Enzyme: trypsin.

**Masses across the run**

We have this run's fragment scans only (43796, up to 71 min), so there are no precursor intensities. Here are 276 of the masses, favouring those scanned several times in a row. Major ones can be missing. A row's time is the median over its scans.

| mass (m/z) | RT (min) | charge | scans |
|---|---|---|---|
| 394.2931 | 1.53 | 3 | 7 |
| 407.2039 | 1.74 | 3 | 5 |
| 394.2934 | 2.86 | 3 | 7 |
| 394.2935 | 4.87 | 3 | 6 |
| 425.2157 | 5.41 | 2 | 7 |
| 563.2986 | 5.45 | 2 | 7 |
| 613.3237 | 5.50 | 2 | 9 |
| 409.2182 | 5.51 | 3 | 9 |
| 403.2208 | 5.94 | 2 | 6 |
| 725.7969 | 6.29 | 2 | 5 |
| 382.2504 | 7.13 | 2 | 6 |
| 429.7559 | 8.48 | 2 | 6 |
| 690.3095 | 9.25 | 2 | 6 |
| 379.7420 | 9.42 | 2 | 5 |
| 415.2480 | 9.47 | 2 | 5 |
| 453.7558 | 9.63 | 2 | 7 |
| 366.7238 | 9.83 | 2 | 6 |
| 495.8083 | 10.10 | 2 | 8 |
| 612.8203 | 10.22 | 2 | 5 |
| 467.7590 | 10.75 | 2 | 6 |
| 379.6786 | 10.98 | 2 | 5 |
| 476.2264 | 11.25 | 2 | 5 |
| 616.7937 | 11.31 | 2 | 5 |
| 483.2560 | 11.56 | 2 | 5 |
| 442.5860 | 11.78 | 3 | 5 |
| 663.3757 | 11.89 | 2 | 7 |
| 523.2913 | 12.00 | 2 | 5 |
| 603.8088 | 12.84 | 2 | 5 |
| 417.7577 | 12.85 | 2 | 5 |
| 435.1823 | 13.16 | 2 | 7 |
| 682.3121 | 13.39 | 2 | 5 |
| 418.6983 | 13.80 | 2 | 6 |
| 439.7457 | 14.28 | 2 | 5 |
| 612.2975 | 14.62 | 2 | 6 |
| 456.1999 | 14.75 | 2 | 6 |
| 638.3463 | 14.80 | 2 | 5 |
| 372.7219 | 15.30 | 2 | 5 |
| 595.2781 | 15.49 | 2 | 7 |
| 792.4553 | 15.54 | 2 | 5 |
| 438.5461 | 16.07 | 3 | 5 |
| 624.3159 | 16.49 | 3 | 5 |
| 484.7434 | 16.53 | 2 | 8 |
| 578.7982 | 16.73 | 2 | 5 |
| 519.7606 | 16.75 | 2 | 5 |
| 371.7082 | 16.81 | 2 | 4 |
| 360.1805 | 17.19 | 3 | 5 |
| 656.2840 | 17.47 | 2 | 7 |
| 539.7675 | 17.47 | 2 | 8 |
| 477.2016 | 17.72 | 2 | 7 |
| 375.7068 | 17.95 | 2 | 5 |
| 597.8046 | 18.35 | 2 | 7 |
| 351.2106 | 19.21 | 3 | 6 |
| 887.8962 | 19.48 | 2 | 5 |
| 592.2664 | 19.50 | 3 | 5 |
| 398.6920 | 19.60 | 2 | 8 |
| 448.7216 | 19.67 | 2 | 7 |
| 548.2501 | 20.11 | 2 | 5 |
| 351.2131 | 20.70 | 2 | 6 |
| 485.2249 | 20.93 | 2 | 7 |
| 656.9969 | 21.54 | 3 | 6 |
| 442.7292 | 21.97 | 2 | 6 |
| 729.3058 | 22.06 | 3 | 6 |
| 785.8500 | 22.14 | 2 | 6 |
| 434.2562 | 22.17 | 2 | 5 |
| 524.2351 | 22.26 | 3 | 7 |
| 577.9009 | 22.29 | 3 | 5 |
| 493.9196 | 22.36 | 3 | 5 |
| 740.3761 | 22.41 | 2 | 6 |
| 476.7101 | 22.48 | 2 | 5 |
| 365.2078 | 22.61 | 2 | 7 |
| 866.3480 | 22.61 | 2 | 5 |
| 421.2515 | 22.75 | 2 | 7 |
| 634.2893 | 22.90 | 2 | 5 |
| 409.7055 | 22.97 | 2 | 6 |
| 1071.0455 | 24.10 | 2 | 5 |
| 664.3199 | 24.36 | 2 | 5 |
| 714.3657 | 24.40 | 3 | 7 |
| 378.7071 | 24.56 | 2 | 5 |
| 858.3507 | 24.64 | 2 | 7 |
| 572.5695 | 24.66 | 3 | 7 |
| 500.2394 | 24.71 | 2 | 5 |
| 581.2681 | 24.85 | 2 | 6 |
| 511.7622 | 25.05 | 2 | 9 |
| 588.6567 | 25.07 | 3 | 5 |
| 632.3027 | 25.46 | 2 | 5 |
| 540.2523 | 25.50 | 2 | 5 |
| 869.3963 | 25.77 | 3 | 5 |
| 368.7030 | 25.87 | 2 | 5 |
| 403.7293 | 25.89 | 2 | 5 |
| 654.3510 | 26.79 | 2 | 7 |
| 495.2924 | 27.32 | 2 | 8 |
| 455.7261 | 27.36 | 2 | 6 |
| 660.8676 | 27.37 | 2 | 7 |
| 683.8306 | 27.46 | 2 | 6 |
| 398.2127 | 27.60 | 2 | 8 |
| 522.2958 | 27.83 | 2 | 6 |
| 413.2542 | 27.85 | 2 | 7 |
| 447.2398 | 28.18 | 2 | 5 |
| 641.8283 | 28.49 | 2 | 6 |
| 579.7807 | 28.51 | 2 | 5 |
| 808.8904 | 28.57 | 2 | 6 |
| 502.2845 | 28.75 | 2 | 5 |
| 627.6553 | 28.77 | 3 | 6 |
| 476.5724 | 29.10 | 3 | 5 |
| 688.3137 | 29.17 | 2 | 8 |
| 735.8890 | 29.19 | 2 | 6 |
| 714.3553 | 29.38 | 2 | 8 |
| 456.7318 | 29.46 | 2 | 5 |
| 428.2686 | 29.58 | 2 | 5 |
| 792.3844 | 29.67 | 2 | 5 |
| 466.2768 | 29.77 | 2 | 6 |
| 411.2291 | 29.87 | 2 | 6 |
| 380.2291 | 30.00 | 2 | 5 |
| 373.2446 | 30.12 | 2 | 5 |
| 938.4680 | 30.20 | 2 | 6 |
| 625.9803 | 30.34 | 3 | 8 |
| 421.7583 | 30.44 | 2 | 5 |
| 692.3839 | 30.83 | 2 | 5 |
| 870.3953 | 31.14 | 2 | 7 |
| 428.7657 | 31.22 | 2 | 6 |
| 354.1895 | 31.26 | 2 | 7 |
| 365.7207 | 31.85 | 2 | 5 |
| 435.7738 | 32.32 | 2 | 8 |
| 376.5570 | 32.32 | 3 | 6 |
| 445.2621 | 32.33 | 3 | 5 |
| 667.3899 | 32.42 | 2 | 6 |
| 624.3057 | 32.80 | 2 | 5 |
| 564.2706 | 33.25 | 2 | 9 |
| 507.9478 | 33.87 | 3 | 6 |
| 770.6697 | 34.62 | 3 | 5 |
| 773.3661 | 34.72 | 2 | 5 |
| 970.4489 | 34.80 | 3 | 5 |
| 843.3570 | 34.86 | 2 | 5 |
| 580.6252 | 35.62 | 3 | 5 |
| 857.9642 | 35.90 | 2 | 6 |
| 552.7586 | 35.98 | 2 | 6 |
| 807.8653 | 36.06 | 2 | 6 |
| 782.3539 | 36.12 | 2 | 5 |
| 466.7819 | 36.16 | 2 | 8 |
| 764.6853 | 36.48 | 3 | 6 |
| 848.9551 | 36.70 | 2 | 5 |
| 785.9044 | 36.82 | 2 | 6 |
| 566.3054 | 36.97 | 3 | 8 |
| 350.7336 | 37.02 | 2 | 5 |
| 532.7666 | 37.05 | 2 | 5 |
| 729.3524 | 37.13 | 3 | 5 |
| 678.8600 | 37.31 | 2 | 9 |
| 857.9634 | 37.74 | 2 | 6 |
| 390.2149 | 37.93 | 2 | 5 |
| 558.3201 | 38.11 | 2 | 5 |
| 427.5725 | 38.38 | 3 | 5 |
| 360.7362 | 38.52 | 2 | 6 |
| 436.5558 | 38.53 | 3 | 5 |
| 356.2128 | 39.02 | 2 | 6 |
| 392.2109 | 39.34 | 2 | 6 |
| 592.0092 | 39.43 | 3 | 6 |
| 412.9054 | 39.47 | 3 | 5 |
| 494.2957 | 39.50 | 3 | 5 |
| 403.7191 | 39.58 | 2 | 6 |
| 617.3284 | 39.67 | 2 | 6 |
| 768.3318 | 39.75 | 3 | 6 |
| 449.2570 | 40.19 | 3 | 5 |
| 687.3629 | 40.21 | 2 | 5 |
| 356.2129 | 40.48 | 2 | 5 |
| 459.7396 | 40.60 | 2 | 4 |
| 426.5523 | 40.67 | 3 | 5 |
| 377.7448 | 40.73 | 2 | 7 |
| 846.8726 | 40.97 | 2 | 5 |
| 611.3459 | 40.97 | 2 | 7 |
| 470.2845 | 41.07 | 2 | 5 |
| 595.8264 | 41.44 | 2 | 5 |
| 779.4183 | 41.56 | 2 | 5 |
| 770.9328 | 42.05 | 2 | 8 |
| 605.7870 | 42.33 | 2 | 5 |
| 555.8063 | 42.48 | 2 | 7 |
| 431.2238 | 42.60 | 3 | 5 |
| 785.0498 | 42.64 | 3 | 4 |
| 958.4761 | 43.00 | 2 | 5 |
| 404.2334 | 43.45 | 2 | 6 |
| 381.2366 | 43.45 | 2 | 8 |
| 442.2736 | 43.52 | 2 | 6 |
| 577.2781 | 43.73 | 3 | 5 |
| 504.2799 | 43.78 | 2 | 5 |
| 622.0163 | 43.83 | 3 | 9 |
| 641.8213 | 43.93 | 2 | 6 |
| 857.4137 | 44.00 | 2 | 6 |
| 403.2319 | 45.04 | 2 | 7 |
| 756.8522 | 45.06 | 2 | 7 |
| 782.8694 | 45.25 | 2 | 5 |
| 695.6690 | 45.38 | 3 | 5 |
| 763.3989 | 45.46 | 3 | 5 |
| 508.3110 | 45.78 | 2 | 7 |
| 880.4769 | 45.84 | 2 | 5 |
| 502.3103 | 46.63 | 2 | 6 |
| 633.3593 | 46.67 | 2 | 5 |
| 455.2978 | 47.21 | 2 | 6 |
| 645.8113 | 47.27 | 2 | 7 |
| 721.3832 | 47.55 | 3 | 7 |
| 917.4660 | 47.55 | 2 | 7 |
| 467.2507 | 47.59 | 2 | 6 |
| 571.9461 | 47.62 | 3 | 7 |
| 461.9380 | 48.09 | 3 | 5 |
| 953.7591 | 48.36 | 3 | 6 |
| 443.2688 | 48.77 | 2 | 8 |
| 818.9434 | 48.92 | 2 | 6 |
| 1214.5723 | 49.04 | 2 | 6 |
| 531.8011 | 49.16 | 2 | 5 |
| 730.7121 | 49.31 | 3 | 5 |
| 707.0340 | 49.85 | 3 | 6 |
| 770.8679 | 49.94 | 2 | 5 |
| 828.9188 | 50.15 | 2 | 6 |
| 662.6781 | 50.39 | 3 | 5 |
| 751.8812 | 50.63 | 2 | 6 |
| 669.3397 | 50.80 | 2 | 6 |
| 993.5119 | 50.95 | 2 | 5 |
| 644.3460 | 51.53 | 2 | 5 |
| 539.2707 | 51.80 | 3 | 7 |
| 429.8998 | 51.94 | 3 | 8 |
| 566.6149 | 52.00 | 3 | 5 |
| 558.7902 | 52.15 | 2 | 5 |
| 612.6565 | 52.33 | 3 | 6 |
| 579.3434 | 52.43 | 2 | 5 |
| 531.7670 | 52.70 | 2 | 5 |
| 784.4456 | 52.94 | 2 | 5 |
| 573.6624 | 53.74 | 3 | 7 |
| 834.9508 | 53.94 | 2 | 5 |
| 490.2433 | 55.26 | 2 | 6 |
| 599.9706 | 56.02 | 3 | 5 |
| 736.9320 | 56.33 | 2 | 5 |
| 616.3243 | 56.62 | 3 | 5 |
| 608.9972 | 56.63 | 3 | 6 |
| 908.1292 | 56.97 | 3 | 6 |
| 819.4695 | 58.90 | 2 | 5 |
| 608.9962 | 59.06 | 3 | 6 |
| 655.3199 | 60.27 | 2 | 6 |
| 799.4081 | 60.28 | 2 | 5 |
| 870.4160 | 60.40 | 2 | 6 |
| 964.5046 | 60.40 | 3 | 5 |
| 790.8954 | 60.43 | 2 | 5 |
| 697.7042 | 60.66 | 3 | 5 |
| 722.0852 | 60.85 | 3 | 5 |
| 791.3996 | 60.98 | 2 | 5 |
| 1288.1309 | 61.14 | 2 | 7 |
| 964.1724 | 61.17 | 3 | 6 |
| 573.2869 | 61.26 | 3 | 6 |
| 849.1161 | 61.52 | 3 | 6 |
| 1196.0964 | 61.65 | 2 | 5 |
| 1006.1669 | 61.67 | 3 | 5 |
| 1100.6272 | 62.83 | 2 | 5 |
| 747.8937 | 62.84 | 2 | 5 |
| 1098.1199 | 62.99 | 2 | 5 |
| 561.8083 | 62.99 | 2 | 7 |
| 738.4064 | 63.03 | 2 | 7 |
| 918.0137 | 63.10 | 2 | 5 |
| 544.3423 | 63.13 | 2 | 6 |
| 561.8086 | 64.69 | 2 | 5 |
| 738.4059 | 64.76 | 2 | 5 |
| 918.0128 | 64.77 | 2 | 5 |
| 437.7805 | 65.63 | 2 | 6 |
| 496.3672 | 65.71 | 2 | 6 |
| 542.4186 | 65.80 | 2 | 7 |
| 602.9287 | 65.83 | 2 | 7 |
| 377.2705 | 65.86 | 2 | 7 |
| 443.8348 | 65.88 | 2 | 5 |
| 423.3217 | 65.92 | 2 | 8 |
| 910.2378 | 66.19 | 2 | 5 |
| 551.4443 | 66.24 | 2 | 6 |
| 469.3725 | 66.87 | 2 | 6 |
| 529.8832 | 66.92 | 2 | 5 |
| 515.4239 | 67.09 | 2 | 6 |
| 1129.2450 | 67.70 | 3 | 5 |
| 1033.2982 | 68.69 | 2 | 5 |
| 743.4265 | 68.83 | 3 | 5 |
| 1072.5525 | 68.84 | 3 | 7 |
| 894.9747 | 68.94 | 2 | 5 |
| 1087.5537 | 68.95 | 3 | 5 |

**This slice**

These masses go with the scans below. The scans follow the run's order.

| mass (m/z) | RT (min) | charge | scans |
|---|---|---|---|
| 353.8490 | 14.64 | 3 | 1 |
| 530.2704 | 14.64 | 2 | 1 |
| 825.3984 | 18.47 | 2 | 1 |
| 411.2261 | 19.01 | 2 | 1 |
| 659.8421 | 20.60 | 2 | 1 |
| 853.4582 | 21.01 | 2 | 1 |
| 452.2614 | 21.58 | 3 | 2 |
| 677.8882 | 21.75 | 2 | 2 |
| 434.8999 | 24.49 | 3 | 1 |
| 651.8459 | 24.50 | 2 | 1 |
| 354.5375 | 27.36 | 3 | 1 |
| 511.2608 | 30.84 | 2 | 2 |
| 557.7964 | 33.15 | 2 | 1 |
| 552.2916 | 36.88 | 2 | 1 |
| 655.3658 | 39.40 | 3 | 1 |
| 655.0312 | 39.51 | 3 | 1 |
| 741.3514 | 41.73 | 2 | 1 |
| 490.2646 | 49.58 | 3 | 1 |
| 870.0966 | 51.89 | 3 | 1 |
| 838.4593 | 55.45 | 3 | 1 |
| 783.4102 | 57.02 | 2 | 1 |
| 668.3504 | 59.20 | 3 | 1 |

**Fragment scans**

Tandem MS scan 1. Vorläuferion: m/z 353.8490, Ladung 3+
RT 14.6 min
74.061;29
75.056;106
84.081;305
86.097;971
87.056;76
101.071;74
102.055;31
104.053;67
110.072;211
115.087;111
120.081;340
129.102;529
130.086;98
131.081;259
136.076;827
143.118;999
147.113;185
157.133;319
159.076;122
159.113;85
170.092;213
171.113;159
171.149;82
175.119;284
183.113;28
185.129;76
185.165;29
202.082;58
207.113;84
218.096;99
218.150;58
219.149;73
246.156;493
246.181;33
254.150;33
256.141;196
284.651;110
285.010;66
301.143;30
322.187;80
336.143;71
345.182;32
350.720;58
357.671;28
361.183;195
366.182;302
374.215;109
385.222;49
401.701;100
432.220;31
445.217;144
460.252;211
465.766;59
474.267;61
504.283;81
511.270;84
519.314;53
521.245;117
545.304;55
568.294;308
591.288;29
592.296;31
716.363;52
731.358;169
Rank 1: GISAYGHQAR
Probability: 99%
What each peak is:
m/z 86.097: L/I immonium
m/z 101.071: Q immonium
m/z 110.072: H immonium
m/z 131.081: int SA-CO
m/z 136.076: Y immonium
m/z 143.118: a2+
m/z 159.076: int SA
m/z 171.113: b2+
m/z 175.119: y1+
m/z 246.156: y2+
m/z 256.141: y4++
m/z 284.651: y5++
m/z 357.671: y6-NH3++
m/z 366.182: y6++
m/z 374.215: y3+
m/z 401.701: y7++
m/z 445.217: y8++
m/z 511.270: y4+
m/z 568.294: y5+
m/z 731.358: y6+

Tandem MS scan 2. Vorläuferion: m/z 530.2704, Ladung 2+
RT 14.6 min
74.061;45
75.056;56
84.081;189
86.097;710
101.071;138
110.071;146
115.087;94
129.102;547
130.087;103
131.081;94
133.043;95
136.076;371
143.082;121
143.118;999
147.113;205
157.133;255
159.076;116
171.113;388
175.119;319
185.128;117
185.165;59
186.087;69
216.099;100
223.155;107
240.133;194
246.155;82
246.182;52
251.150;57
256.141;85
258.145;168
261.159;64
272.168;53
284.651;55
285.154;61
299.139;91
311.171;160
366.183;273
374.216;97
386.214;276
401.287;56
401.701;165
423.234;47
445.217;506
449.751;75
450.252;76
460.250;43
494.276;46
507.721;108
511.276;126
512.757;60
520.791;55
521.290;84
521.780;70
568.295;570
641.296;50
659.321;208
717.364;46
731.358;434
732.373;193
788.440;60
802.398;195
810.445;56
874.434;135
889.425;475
The same neutral mass as scan 1, at another charge and at about the same time. Recurring here: that scan's y3+, y4+, y5+, y5++, y6+, y6++, y7++ and y8++.
Rank 1: GISAYGHQAR
Probability: 99%
What each peak is:
m/z 86.097: L/I immonium
m/z 101.071: Q immonium
m/z 110.071: H immonium
m/z 131.081: int SA-CO
m/z 136.076: Y immonium
m/z 143.118: a2+
m/z 159.076: int SA
m/z 171.113: b2+
m/z 175.119: y1+
m/z 240.133: b3-H2O+
m/z 246.155: y2+
m/z 258.145: b3+
m/z 284.651: y5++
m/z 311.171: b4-H2O+
m/z 366.183: y6++
m/z 374.216: y3+
m/z 401.701: y7++
m/z 445.217: y8++
m/z 511.276: y4+
m/z 568.295: y5+
m/z 731.358: y6+
m/z 802.398: y7+
m/z 889.425: y8+

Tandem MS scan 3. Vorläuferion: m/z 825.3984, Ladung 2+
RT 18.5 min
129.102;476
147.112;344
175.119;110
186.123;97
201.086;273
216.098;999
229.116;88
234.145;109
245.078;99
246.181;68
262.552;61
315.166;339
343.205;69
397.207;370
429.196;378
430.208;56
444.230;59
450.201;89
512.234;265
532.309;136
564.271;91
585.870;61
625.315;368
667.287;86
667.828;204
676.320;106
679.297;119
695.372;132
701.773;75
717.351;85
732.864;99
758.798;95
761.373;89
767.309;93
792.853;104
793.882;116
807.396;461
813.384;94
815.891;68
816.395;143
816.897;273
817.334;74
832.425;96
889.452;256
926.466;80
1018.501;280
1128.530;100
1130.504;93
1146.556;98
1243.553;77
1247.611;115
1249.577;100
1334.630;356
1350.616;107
Rank 1: TNVSTQEGHYATNVK with an M+1 precursor
Probability: 99%
What each peak is:
m/z 129.102: y1-H2O+
m/z 147.112: y1+
m/z 216.098: b2+
m/z 246.181: y2+
m/z 315.166: b3+
m/z 450.201: int YATN
m/z 532.309: y5+
m/z 667.828: y12++
m/z 695.372: y6+
m/z 717.351: y13++
m/z 815.891: prec-H2O++
m/z 816.395: prec-NH3++
m/z 816.897: prec-NH3++ isotope
m/z 832.425: y7+
m/z 889.452: y8+
m/z 1018.501: y9+
m/z 1128.530: y10-H2O+
m/z 1146.556: y10+
m/z 1247.611: y11+
m/z 1334.630: y12+

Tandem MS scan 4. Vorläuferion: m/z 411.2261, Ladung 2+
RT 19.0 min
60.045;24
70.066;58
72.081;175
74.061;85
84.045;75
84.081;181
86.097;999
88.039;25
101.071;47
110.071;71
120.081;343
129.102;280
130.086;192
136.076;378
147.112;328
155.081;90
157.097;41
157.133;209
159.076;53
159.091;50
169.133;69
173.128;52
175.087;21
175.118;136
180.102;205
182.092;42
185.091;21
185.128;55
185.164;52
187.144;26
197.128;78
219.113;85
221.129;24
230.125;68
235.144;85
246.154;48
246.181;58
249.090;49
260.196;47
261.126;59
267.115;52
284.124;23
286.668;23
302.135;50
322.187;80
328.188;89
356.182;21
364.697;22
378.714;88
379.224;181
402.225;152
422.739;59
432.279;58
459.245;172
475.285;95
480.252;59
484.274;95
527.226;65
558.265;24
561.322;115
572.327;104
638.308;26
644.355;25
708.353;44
Rank 1: LM[Oxidation]ETAIK
Probability: 99%
What each peak is:
m/z 74.061: T immonium
m/z 84.045: E-H2O immonium
m/z 84.081: K-NH3 immonium
m/z 86.097: L/I immonium
m/z 129.102: y1-H2O+
m/z 130.086: y1-NH3+
m/z 147.112: y1+
m/z 197.128: b2-CH4SO+
m/z 260.196: y2+
m/z 261.126: b2+
m/z 284.124: int ETA-H2O
m/z 302.135: int ETA
m/z 379.224: prec-CH4SO++
m/z 432.279: y4+
m/z 561.322: y5+
m/z 644.355: y6-CH4SO+
m/z 708.353: y6+

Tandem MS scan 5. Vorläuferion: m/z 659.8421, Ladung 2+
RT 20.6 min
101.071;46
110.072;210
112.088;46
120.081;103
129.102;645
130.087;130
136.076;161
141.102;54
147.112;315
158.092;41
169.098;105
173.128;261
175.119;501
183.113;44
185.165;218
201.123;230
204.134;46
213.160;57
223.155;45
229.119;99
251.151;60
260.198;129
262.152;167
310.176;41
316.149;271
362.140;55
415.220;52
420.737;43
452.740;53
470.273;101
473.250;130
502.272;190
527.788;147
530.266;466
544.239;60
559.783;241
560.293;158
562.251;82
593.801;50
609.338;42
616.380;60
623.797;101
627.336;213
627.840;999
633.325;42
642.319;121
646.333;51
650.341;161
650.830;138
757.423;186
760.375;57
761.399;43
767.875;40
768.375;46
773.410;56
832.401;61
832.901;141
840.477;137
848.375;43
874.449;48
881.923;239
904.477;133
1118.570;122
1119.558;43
Rank 1: TVDVM[Oxidation]VKGPGSGR
Probability: 99%
What each peak is:
m/z 112.088: R-NH3 immonium
m/z 158.092: y1-NH3+
m/z 173.128: a2+
m/z 175.119: y1+
m/z 183.113: b2-H2O+
m/z 201.123: b2+
m/z 316.149: b3+
m/z 362.140: int DVM[Oxidation]
m/z 415.220: b4+
m/z 420.737: y9-CH4SO++
m/z 452.740: y9++
m/z 470.273: y10-CH4SO++
m/z 473.250: y5+
m/z 502.272: y10++
m/z 527.788: y11-CH4SO++
m/z 530.266: y6+
m/z 544.239: b5-H2O+
m/z 559.783: y11++
m/z 562.251: b5+
m/z 627.840: prec-CH4SO++
m/z 650.830: prec-H2O++
m/z 757.423: y8+
m/z 904.477: y9+
m/z 1118.570: y11+

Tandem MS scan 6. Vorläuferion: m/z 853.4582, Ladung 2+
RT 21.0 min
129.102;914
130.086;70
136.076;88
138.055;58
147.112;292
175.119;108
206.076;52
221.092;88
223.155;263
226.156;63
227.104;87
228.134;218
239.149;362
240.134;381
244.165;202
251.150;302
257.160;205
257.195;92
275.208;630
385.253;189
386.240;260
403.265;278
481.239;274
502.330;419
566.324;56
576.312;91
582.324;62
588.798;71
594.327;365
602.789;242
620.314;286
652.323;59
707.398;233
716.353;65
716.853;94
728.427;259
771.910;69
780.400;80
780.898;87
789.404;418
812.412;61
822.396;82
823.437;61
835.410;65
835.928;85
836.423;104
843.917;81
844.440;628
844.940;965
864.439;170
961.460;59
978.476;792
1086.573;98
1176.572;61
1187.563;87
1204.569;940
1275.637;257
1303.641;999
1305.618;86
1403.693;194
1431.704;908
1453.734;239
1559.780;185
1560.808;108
Rank 1: YGATARPFNPEVQKK
Probability: 99%
What each peak is:
m/z 129.102: y1-H2O+
m/z 130.086: y1-NH3+
m/z 136.076: Y immonium
m/z 147.112: y1+
m/z 221.092: b2+
m/z 227.104: int PE
m/z 228.134: int VQ
m/z 257.160: int QK
m/z 257.195: y2-H2O+
m/z 275.208: y2+
m/z 385.253: y3-H2O+
m/z 386.240: y3-NH3+
m/z 403.265: y3+
m/z 502.330: y4+
m/z 582.324: int PEVQK
m/z 602.789: b11++
m/z 620.314: b6+
m/z 652.323: b12++
m/z 716.353: b13++
m/z 716.853: b13++ isotope
m/z 728.427: y6+
m/z 780.400: b14++
m/z 780.898: b14++ isotope
m/z 844.440: prec-H2O++
m/z 844.940: prec-NH3++
m/z 864.439: b8+
m/z 961.460: b9-NH3+
m/z 978.476: b9+
m/z 1176.572: a11+
m/z 1204.569: b11+
m/z 1275.637: a12+
m/z 1303.641: b12+
m/z 1431.704: b13+
m/z 1559.780: b14+

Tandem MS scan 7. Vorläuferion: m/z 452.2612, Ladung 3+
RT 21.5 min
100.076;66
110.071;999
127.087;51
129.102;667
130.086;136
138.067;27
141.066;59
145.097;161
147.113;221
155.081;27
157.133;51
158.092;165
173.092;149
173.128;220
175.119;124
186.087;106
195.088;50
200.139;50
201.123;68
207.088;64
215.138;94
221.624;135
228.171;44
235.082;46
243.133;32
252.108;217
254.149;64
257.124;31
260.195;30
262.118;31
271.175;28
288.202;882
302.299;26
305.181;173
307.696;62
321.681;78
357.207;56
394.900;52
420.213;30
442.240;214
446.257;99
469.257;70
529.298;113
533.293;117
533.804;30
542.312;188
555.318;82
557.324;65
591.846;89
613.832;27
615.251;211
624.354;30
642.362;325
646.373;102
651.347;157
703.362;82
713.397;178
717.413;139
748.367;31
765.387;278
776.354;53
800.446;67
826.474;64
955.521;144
Rank 1: ATVKELASLHGTK
Probability: 99%
What each peak is:
m/z 110.071: H immonium
m/z 129.102: y1-H2O+
m/z 130.086: y1-NH3+
m/z 145.097: a2+
m/z 147.113: y1+
m/z 155.081: b2-H2O+
m/z 173.092: b2+
m/z 173.128: int TV-CO
m/z 195.088: int HG
m/z 201.123: int TV
m/z 215.138: int EL-CO
m/z 221.624: y4++
m/z 228.171: int VK
m/z 243.133: int EL
m/z 254.149: b3-H2O+
m/z 305.181: y3+
m/z 321.681: y6++
m/z 394.900: y11+++
m/z 442.240: y4+
m/z 446.257: prec-H2O+++
m/z 469.257: y9-H2O++
m/z 529.298: b5+
m/z 533.804: y10-NH3++
m/z 542.312: y10++
m/z 555.318: y5+
m/z 591.846: y11++
m/z 642.362: y6+
m/z 713.397: y7+
m/z 800.446: b8+
m/z 826.474: y8+
m/z 955.521: y9+

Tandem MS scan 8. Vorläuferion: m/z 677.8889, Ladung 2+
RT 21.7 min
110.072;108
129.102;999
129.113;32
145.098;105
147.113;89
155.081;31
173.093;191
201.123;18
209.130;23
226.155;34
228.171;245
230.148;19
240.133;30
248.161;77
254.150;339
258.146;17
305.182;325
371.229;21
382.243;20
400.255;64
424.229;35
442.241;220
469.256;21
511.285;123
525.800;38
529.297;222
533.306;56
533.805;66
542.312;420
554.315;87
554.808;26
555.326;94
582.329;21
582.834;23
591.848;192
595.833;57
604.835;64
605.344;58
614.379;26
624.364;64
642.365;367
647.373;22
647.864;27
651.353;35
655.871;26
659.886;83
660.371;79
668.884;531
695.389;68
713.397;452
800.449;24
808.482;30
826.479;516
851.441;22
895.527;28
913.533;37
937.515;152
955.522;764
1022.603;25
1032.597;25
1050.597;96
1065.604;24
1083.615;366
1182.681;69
The same neutral mass as scan 7, at another charge and at about the same time. The peaks in common include that scan's y4+, y5+, y6+, y7+, y8+, y9+, y10++ and y11++.
Rank 1: ATVKELASLHGTK
Probability: 99%
What each peak is:
m/z 110.072: H immonium
m/z 129.102: y1-H2O+
m/z 145.098: a2+
m/z 147.113: y1+
m/z 155.081: b2-H2O+
m/z 173.093: b2+
m/z 201.123: int TV
m/z 228.171: int VK
m/z 230.148: y2-H2O+
m/z 240.133: int KE-H2O
m/z 248.161: y2+
m/z 254.150: b3-H2O+
m/z 258.146: int KE
m/z 305.182: y3+
m/z 371.229: int KEL
m/z 382.243: b4-H2O+
m/z 400.255: b4+
m/z 424.229: y4-H2O+
m/z 442.241: y4+
m/z 469.256: y9-H2O++
m/z 511.285: b5-H2O+
m/z 525.800: b10++
m/z 529.297: b5+
m/z 533.306: y10-H2O++
m/z 533.805: y10-NH3++
m/z 542.312: y10++
m/z 554.315: b11++
m/z 555.326: y5+
m/z 582.834: y11-H2O++
m/z 591.848: y11++
m/z 595.833: b12-H2O++
m/z 604.835: b12++
m/z 624.364: b6-H2O+
m/z 642.365: y6+
m/z 668.884: prec-H2O++
m/z 695.389: y7-H2O+
m/z 713.397: y7+
m/z 800.449: b8+
m/z 826.479: y8+
m/z 895.527: b9-H2O+
m/z 913.533: b9+
m/z 937.515: y9-H2O+
m/z 955.522: y9+
m/z 1022.603: a10+
m/z 1032.597: b10-H2O+
m/z 1050.597: b10+
m/z 1065.604: y10-H2O+
m/z 1083.615: y10+
m/z 1182.681: y11+

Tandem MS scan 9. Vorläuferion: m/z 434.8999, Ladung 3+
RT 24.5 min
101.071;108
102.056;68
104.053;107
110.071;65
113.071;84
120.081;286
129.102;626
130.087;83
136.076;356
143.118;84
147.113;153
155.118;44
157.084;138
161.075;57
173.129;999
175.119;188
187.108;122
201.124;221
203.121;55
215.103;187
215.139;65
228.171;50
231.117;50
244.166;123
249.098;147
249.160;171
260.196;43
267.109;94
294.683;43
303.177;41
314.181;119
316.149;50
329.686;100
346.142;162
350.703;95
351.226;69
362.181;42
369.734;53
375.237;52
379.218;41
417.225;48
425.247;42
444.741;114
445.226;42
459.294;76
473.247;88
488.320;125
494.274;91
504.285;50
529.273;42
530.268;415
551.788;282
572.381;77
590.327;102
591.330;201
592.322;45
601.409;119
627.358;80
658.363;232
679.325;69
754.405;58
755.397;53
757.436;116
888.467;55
Against scan 5, this peptide measures about 15.99 Da lighter. The peaks in common include scan 5's b2+, b3+, y1+, y5+, y6+ and y8+. Shifted by that mass, divided by the ion's charge: scan 5's y9+ to 888.467, y9++ to 444.741, y10++ to 494.274, y11++ to 551.788.
Rank 1: TVDVMVKGPGSGR
Probability: 99%
What each peak is:
m/z 104.053: M immonium
m/z 173.129: a2+
m/z 175.119: y1+
m/z 201.124: b2+
m/z 316.149: b3+
m/z 329.686: y7++
m/z 346.142: int DVM
m/z 379.218: y8++
m/z 444.741: y9++
m/z 473.247: y5+
m/z 494.274: y10++
m/z 530.268: y6+
m/z 551.788: y11++
m/z 592.322: y12-H2O++
m/z 658.363: y7+
m/z 757.436: y8+
m/z 888.467: y9+

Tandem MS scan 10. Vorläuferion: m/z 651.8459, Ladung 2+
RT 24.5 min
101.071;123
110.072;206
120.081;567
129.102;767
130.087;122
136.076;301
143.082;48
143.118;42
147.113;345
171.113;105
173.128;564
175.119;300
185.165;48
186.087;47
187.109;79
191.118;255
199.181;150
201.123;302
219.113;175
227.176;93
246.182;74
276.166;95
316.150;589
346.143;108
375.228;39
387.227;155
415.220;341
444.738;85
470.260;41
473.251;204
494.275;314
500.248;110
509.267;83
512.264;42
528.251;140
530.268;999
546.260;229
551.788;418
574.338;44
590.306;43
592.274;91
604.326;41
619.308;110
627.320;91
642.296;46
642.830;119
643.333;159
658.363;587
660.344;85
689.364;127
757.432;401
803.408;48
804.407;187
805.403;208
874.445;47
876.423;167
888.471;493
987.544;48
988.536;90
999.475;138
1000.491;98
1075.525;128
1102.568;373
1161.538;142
The same neutral mass as scan 9, at another charge and at about the same time. Shared peaks include scan 9's y5+, y6+, y7+, y8+, y9+, y9++, y10++ and y11++.
Rank 1: TVDVMVKGPGSGR
Probability: 99%
What each peak is:
m/z 173.128: a2+
m/z 175.119: y1+
m/z 201.123: b2+
m/z 316.150: b3+
m/z 346.143: int DVM
m/z 387.227: a4+
m/z 415.220: b4+
m/z 444.738: y9++
m/z 473.251: y5+
m/z 494.275: y10++
m/z 528.251: b5-H2O+
m/z 530.268: y6+
m/z 546.260: b5+
m/z 551.788: y11++
m/z 627.320: b6-H2O+
m/z 643.333: prec-NH3++
m/z 658.363: y7+
m/z 757.432: y8+
m/z 888.471: y9+
m/z 987.544: y10+
m/z 1102.568: y11+

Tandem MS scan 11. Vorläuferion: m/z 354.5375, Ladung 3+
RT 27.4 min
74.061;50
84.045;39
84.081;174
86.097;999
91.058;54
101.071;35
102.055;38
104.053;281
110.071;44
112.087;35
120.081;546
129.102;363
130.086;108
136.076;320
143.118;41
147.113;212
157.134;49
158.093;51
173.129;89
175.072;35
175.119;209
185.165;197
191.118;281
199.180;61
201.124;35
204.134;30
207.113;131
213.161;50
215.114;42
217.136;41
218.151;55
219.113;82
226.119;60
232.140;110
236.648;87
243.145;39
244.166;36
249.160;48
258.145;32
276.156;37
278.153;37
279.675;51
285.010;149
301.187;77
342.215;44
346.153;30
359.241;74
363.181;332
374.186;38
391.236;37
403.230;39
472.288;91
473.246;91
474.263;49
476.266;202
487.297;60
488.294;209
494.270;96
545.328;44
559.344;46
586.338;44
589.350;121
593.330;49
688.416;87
Rank 1: MNKVILMGR
Probability: 99%
What each peak is:
m/z 84.081: K-NH3 immonium
m/z 86.097: L/I immonium
m/z 104.053: M immonium
m/z 112.087: R-NH3 immonium
m/z 158.093: y1-NH3+
m/z 175.119: y1+
m/z 215.114: y2-NH3+
m/z 232.140: y2+
m/z 342.215: int NKV
m/z 346.153: y3-NH3+
m/z 363.181: y3+
m/z 374.186: b3+
m/z 473.246: b4+
m/z 476.266: y4+
m/z 586.338: b5+
m/z 589.350: y5+
m/z 688.416: y6+

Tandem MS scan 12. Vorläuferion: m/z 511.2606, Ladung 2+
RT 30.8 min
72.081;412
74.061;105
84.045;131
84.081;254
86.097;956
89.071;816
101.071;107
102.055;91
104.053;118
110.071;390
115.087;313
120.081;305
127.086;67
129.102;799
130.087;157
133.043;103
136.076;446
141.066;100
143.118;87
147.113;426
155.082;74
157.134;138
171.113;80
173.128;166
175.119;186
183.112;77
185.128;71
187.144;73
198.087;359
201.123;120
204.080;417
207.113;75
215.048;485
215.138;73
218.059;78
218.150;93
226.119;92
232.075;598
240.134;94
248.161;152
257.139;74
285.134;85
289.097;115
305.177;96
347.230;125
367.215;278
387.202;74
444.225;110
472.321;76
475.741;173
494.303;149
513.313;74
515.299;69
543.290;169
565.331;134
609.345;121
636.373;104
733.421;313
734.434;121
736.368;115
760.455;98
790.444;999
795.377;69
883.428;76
Rank 1: AC[Carbamidomethyl]GPAAFVTK
Probability: 99%
What each peak is:
m/z 72.081: V immonium
m/z 74.061: T immonium
m/z 84.081: K-NH3 immonium
m/z 120.081: F immonium
m/z 129.102: y1-H2O+
m/z 130.087: y1-NH3+
m/z 133.043: C(cam) immonium
m/z 147.113: y1+
m/z 204.080: a2+
m/z 226.119: int GPA
m/z 232.075: b2+
m/z 240.134: int PAA
m/z 248.161: y2+
m/z 289.097: b3+
m/z 347.230: y3+
m/z 367.215: y7++
m/z 387.202: int PAAF
m/z 475.741: y9++
m/z 494.303: y4+
m/z 565.331: y5+
m/z 636.373: y6+
m/z 733.421: y7+
m/z 790.444: y8+

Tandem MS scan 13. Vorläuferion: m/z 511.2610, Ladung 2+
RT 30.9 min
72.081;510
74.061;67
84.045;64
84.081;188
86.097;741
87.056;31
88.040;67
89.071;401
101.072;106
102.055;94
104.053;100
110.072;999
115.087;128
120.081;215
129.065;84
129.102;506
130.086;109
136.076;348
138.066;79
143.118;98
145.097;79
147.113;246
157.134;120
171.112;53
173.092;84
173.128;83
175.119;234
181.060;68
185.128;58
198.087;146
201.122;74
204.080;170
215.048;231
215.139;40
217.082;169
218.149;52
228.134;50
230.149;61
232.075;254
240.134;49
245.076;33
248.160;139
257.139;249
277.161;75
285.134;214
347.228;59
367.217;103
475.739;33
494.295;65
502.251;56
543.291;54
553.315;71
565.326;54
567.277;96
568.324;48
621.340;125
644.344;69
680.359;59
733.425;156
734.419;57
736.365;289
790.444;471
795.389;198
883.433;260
Same precursor as scan 12 and at about the same time. Shared peaks include scan 12's y2+, y3+, y4+, y5+, y7+, y7++, y8+ and y9++.
Rank 1: AC[Carbamidomethyl]GPAAFVTK
Probability: 99%
What each peak is:
m/z 72.081: V immonium
m/z 74.061: T immonium
m/z 84.081: K-NH3 immonium
m/z 120.081: F immonium
m/z 129.102: y1-H2O+
m/z 130.086: y1-NH3+
m/z 147.113: y1+
m/z 204.080: a2+
m/z 230.149: y2-H2O+
m/z 232.075: b2+
m/z 240.134: int PAA
m/z 248.160: y2+
m/z 347.228: y3+
m/z 367.217: y7++
m/z 475.739: y9++
m/z 494.295: y4+
m/z 502.251: prec-H2O++
m/z 565.326: y5+
m/z 733.425: y7+
m/z 790.444: y8+

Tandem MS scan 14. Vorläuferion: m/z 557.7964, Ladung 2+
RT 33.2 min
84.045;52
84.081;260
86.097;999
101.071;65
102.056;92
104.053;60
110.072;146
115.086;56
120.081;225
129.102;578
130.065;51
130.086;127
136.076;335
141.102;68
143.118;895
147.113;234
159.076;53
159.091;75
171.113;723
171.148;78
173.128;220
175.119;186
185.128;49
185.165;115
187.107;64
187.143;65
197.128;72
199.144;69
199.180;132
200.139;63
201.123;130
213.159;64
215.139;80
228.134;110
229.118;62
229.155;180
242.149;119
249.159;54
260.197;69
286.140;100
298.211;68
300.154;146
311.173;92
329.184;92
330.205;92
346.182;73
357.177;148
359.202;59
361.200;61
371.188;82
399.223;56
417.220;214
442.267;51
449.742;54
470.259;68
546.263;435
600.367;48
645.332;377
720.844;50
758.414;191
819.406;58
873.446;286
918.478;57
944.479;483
Rank 1: AVADLVEAGNR
Probability: 99%
What each peak is:
m/z 84.045: E-H2O immonium
m/z 86.097: L/I immonium
m/z 102.056: E immonium
m/z 143.118: a2+
m/z 171.113: b2+
m/z 175.119: y1+
m/z 185.165: int LV-CO
m/z 201.123: int DL-CO
m/z 213.159: int LV
m/z 229.118: int DL
m/z 242.149: b3+
m/z 286.140: int VAD
m/z 300.154: int ADL
m/z 329.184: a4+
m/z 346.182: y3+
m/z 357.177: b4+
m/z 399.223: int VADL
m/z 417.220: y4+
m/z 442.267: a5+
m/z 470.259: b5+
m/z 546.263: y5+
m/z 645.332: y6+
m/z 758.414: y7+
m/z 873.446: y8+
m/z 944.479: y9+

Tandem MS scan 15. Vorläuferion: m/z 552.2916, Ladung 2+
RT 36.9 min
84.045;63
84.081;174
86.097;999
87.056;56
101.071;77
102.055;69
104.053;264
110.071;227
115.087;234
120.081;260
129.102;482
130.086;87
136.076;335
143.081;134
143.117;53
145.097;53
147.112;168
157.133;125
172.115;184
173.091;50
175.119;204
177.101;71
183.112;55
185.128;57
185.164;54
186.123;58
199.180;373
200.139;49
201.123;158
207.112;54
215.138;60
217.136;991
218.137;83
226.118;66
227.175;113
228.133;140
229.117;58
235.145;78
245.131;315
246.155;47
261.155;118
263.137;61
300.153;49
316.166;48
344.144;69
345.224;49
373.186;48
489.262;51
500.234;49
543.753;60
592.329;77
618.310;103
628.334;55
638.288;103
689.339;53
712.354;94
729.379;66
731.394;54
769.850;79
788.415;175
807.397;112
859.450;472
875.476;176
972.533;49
Rank 1: MLAGLEEVNK
Probability: 99%
What each peak is:
m/z 84.045: E-H2O immonium
m/z 84.081: K-NH3 immonium
m/z 86.097: L/I immonium
m/z 87.056: N immonium
m/z 102.055: E immonium
m/z 104.053: M immonium
m/z 129.102: y1-H2O+
m/z 130.086: y1-NH3+
m/z 147.112: y1+
m/z 157.133: int LA-CO
m/z 185.128: int LA
m/z 201.123: int EV-CO
m/z 217.136: a2+
m/z 218.137: a2+ isotope
m/z 229.117: int EV
m/z 245.131: b2+
m/z 261.155: y2+
m/z 300.153: int GLE
m/z 316.166: b3+
m/z 373.186: b4+
m/z 489.262: y4+
m/z 618.310: y5+
m/z 731.394: y6+
m/z 788.415: y7+
m/z 859.450: y8+
m/z 972.533: y9+

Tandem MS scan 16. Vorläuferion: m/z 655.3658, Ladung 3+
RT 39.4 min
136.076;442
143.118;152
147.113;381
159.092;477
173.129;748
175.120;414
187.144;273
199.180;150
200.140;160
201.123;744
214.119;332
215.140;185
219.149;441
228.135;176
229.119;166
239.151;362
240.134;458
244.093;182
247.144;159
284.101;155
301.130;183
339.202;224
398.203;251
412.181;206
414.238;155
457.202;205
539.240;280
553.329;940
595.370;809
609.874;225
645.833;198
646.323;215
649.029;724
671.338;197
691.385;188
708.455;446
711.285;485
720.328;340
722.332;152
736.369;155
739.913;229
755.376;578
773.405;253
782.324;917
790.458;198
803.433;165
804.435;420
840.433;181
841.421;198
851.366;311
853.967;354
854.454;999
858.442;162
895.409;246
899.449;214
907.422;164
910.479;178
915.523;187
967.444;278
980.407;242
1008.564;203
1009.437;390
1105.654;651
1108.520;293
Rank 1: QKVEMELPGDKIGLHLR with an M+1 precursor
Probability: 99%
What each peak is:
m/z 175.120: y1+
m/z 239.151: b2-H2O+
m/z 240.134: b2-NH3+
m/z 339.202: b3-NH3+
m/z 398.203: int PGDK
m/z 414.238: int GDKI
m/z 553.329: y10++
m/z 595.370: y5+
m/z 609.874: y11++
m/z 649.029: prec-H2O+++
m/z 708.455: y6+
m/z 739.913: y13++
m/z 804.435: y14++
m/z 840.433: b7-H2O+
m/z 841.421: b7-NH3+
m/z 853.967: y15++
m/z 858.442: b7+
m/z 1105.654: y10+

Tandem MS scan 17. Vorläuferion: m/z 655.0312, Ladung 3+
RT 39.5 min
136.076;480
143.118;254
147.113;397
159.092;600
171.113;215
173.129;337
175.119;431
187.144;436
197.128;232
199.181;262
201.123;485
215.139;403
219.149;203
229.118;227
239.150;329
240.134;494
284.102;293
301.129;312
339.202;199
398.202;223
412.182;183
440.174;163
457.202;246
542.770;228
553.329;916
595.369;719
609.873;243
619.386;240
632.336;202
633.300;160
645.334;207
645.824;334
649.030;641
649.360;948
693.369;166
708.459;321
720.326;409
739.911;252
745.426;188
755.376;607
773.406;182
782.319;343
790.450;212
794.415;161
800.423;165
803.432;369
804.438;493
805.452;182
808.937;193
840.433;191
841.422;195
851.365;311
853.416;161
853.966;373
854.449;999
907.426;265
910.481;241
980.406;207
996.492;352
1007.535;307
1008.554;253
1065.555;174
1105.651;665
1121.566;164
Rank 1: QKVEMELPGDKIGLHLR
Probability: 99%
What each peak is:
m/z 175.119: y1+
m/z 239.150: b2-H2O+
m/z 240.134: b2-NH3+
m/z 339.202: b3-NH3+
m/z 398.202: int PGDK
m/z 553.329: y10++
m/z 595.369: y5+
m/z 609.873: y11++
m/z 649.030: prec-H2O+++
m/z 649.360: prec-NH3+++
m/z 708.459: y6+
m/z 739.911: y13++
m/z 804.438: y14++
m/z 840.433: b7-H2O+
m/z 841.422: b7-NH3+
m/z 853.966: y15++
m/z 1105.651: y10+
Likely interfering peptide: AANAGGVATSALEMSQNSER (3+, m/z 655.31): y5+ 633.300, y6+ 720.326, y7+ 851.365, y8+ 980.406

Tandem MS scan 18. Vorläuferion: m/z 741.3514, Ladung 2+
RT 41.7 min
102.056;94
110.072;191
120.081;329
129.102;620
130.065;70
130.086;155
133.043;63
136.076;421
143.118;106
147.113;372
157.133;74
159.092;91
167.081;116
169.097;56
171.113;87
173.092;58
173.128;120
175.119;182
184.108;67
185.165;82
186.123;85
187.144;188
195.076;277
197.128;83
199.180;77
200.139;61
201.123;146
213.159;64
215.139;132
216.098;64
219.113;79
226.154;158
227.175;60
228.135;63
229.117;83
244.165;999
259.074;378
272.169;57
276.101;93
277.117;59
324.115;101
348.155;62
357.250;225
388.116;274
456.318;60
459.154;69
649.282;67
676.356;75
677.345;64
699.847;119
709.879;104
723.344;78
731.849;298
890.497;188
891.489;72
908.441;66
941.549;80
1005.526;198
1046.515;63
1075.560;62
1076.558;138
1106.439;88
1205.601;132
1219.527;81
Rank 1: QM[Oxidation]EADGTFEVLPK with an M+1 precursor
Probability: 99%
What each peak is:
m/z 102.056: E immonium
m/z 120.081: F immonium
m/z 129.102: y1-H2O+
m/z 130.086: y1-NH3+
m/z 147.113: y1+
m/z 185.165: int VL-CO
m/z 201.123: int EV-CO
m/z 213.159: int VL
m/z 226.154: y2-H2O+
m/z 229.117: int EV
m/z 244.165: y2+
m/z 259.074: b2-NH3+
m/z 276.101: b2+
m/z 277.117: int FE
m/z 357.250: y3+
m/z 388.116: b3-NH3+
m/z 456.318: y4+
m/z 459.154: b4-NH3+
m/z 731.849: prec-H2O++
m/z 890.497: y8+
m/z 1005.526: y9+
m/z 1076.558: y10+
m/z 1106.439: b10-H2O+
m/z 1205.601: y11+
m/z 1219.527: b11-H2O+

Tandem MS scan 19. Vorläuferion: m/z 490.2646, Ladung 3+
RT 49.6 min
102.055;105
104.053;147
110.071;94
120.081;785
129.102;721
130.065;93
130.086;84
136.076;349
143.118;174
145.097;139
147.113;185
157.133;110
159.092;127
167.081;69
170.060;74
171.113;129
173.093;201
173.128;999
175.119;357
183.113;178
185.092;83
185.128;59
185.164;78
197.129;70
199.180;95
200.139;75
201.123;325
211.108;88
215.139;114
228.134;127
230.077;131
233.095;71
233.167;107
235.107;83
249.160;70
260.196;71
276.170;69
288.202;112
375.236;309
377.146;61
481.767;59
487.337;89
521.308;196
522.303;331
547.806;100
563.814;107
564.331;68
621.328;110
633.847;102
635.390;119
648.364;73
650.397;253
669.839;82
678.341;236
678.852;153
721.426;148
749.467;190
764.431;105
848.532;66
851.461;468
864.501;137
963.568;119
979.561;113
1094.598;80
Rank 1: LNDFKSELFSLR
Probability: 99%
What each peak is:
m/z 102.055: E immonium
m/z 120.081: F immonium
m/z 175.119: y1+
m/z 200.139: a2+
m/z 211.108: b2-NH3+
m/z 228.134: b2+
m/z 288.202: y2+
m/z 375.236: y3+
m/z 377.146: int NDF
m/z 481.767: y8-NH3++
m/z 522.303: y4+
m/z 563.814: y9++
m/z 621.328: y10++
m/z 635.390: y5+
m/z 669.839: y11-NH3++
m/z 678.341: y11++
m/z 764.431: y6+
m/z 851.461: y7+
m/z 979.561: y8+
Likely interfering peptide: TVTAMDVVYALKR (3+, m/z 489.61): b2+ 201.123, y4+ 487.337, y5+ 650.397, y6+ 749.467, y7+ 848.532, y9+ 1094.598

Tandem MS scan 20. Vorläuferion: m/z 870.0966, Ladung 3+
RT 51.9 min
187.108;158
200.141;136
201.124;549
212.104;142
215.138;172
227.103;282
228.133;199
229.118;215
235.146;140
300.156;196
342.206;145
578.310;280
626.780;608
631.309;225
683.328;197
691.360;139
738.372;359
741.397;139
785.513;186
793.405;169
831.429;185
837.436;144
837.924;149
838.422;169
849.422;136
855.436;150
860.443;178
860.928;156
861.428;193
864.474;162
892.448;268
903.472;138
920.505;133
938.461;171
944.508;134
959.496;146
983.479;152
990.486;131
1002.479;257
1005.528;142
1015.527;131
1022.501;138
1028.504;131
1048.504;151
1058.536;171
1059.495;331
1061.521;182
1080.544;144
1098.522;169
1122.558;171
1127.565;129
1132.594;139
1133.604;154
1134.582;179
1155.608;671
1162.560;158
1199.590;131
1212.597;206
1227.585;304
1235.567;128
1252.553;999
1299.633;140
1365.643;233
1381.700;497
Rank 1: FLHTLENM[Oxidation]GPAPEPNLTVFYSSK
Probability: 90%
What each peak is:
m/z 578.310: y10++
m/z 631.309: y5+
m/z 691.360: y12++
m/z 741.397: b6+
m/z 831.429: y7+
m/z 837.436: b7-H2O+
m/z 838.422: b7-NH3+
m/z 855.436: b7+
m/z 944.508: y8+
m/z 1002.479: b8+
m/z 1058.536: y9+
m/z 1059.495: b9+
m/z 1155.608: y10+
m/z 1199.590: a11+
m/z 1227.585: b11+
m/z 1381.700: y12+

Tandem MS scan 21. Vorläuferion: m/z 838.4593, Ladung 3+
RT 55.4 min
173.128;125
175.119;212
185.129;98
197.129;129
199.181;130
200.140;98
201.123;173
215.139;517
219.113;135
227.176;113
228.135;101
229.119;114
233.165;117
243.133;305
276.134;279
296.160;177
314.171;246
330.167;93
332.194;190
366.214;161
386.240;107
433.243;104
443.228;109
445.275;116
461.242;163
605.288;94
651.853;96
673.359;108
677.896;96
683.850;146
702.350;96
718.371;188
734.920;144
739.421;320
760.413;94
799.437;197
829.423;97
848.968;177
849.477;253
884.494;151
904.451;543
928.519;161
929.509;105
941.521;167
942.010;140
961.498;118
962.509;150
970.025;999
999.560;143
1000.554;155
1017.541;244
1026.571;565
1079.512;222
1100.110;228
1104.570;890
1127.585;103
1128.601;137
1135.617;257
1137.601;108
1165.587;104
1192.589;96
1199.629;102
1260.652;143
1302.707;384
Rank 1: EIAFLGNAVENPERPFVAILGGAK with an M+1 precursor
Probability: 99%
What each peak is:
m/z 185.129: int IA
m/z 199.181: int IL-CO
m/z 200.140: y2-H2O+
m/z 201.123: y2-NH3+
m/z 215.139: a2+
m/z 219.113: int AF
m/z 227.176: int IL
m/z 228.135: int LGG
m/z 229.119: int VE
m/z 243.133: b2+
m/z 296.160: b3-H2O+
m/z 314.171: b3+
m/z 332.194: y4+
m/z 433.243: a4+
m/z 443.228: b4-H2O+
m/z 445.275: y5+
m/z 461.242: b4+
m/z 677.896: y13++
m/z 734.920: y14++
m/z 799.437: y15++
m/z 848.968: y16++
m/z 849.477: y16++ isotope
m/z 884.494: y17++
m/z 941.521: y18++
m/z 961.498: y19-NH3++
m/z 970.025: y19++
m/z 1017.541: y20-H2O++
m/z 1026.571: y20++
m/z 1100.110: y21++
m/z 1135.617: y22++

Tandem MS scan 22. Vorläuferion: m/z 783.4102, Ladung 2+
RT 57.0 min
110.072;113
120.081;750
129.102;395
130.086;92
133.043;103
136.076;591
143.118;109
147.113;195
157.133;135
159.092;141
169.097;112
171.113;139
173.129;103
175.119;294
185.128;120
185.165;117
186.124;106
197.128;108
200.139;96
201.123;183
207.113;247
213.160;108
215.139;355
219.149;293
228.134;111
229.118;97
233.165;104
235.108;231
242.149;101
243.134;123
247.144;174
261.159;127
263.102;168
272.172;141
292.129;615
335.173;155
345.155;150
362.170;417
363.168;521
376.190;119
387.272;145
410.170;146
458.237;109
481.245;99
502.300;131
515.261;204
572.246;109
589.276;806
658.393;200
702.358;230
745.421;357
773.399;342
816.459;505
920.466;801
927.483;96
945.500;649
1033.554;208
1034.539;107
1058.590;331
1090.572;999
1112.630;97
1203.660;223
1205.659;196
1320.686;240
Rank 1: not identified

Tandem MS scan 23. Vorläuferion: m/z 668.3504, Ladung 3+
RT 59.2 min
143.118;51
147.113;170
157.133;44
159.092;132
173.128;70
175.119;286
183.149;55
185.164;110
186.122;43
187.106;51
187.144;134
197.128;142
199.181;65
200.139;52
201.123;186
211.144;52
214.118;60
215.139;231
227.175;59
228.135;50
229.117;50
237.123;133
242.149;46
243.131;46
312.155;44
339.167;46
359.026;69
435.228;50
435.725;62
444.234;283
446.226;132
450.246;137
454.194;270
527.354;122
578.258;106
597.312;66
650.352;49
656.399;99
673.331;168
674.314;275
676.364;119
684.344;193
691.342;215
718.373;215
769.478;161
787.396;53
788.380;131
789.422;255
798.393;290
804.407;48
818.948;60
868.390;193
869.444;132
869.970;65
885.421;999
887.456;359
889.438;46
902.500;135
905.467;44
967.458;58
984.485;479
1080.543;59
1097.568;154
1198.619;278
Rank 1: MAC[Carbamidomethyl]LAQLVN[Deamidated]VIAPIMTEK
Probability: 60%
Alternatives: something else (40%)
What each peak is:
m/z 147.113: y1+
m/z 718.373: y6+
m/z 788.380: b7+
m/z 789.422: y7+
m/z 869.444: b8-H2O+
m/z 887.456: b8+
m/z 902.500: y8+
m/z 1198.619: y11-NH3+

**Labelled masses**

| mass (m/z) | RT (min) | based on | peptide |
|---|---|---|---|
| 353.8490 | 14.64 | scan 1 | GISAYGHQAR |
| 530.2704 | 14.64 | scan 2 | GISAYGHQAR |
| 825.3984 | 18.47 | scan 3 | TNVSTQEGHYATNVK with an M+1 precursor |
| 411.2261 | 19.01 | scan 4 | LM[Oxidation]ETAIK |
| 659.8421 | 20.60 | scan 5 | TVDVM[Oxidation]VKGPGSGR |
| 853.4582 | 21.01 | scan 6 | YGATARPFNPEVQKK |
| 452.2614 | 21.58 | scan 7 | ATVKELASLHGTK |
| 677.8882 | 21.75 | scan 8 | ATVKELASLHGTK |
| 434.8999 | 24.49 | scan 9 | TVDVMVKGPGSGR |
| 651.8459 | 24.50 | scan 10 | TVDVMVKGPGSGR |
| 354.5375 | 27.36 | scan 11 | MNKVILMGR |
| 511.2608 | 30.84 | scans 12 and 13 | AC[Carbamidomethyl]GPAAFVTK |
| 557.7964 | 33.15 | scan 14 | AVADLVEAGNR |
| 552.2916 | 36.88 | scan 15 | MLAGLEEVNK |
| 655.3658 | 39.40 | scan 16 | QKVEMELPGDKIGLHLR with an M+1 precursor |
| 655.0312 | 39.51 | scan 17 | QKVEMELPGDKIGLHLR |
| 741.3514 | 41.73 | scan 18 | QM[Oxidation]EADGTFEVLPK with an M+1 precursor |
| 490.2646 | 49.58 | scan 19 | LNDFKSELFSLR |
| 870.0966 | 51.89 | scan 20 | FLHTLENM[Oxidation]GPAPEPNLTVFYSSK |
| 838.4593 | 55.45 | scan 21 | EIAFLGNAVENPERPFVAILGGAK with an M+1 precursor |
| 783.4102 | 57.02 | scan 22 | unlabelled |
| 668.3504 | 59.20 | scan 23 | MAC[Carbamidomethyl]LAQLVN[Deamidated]VIAPIMTEK (uncertain) |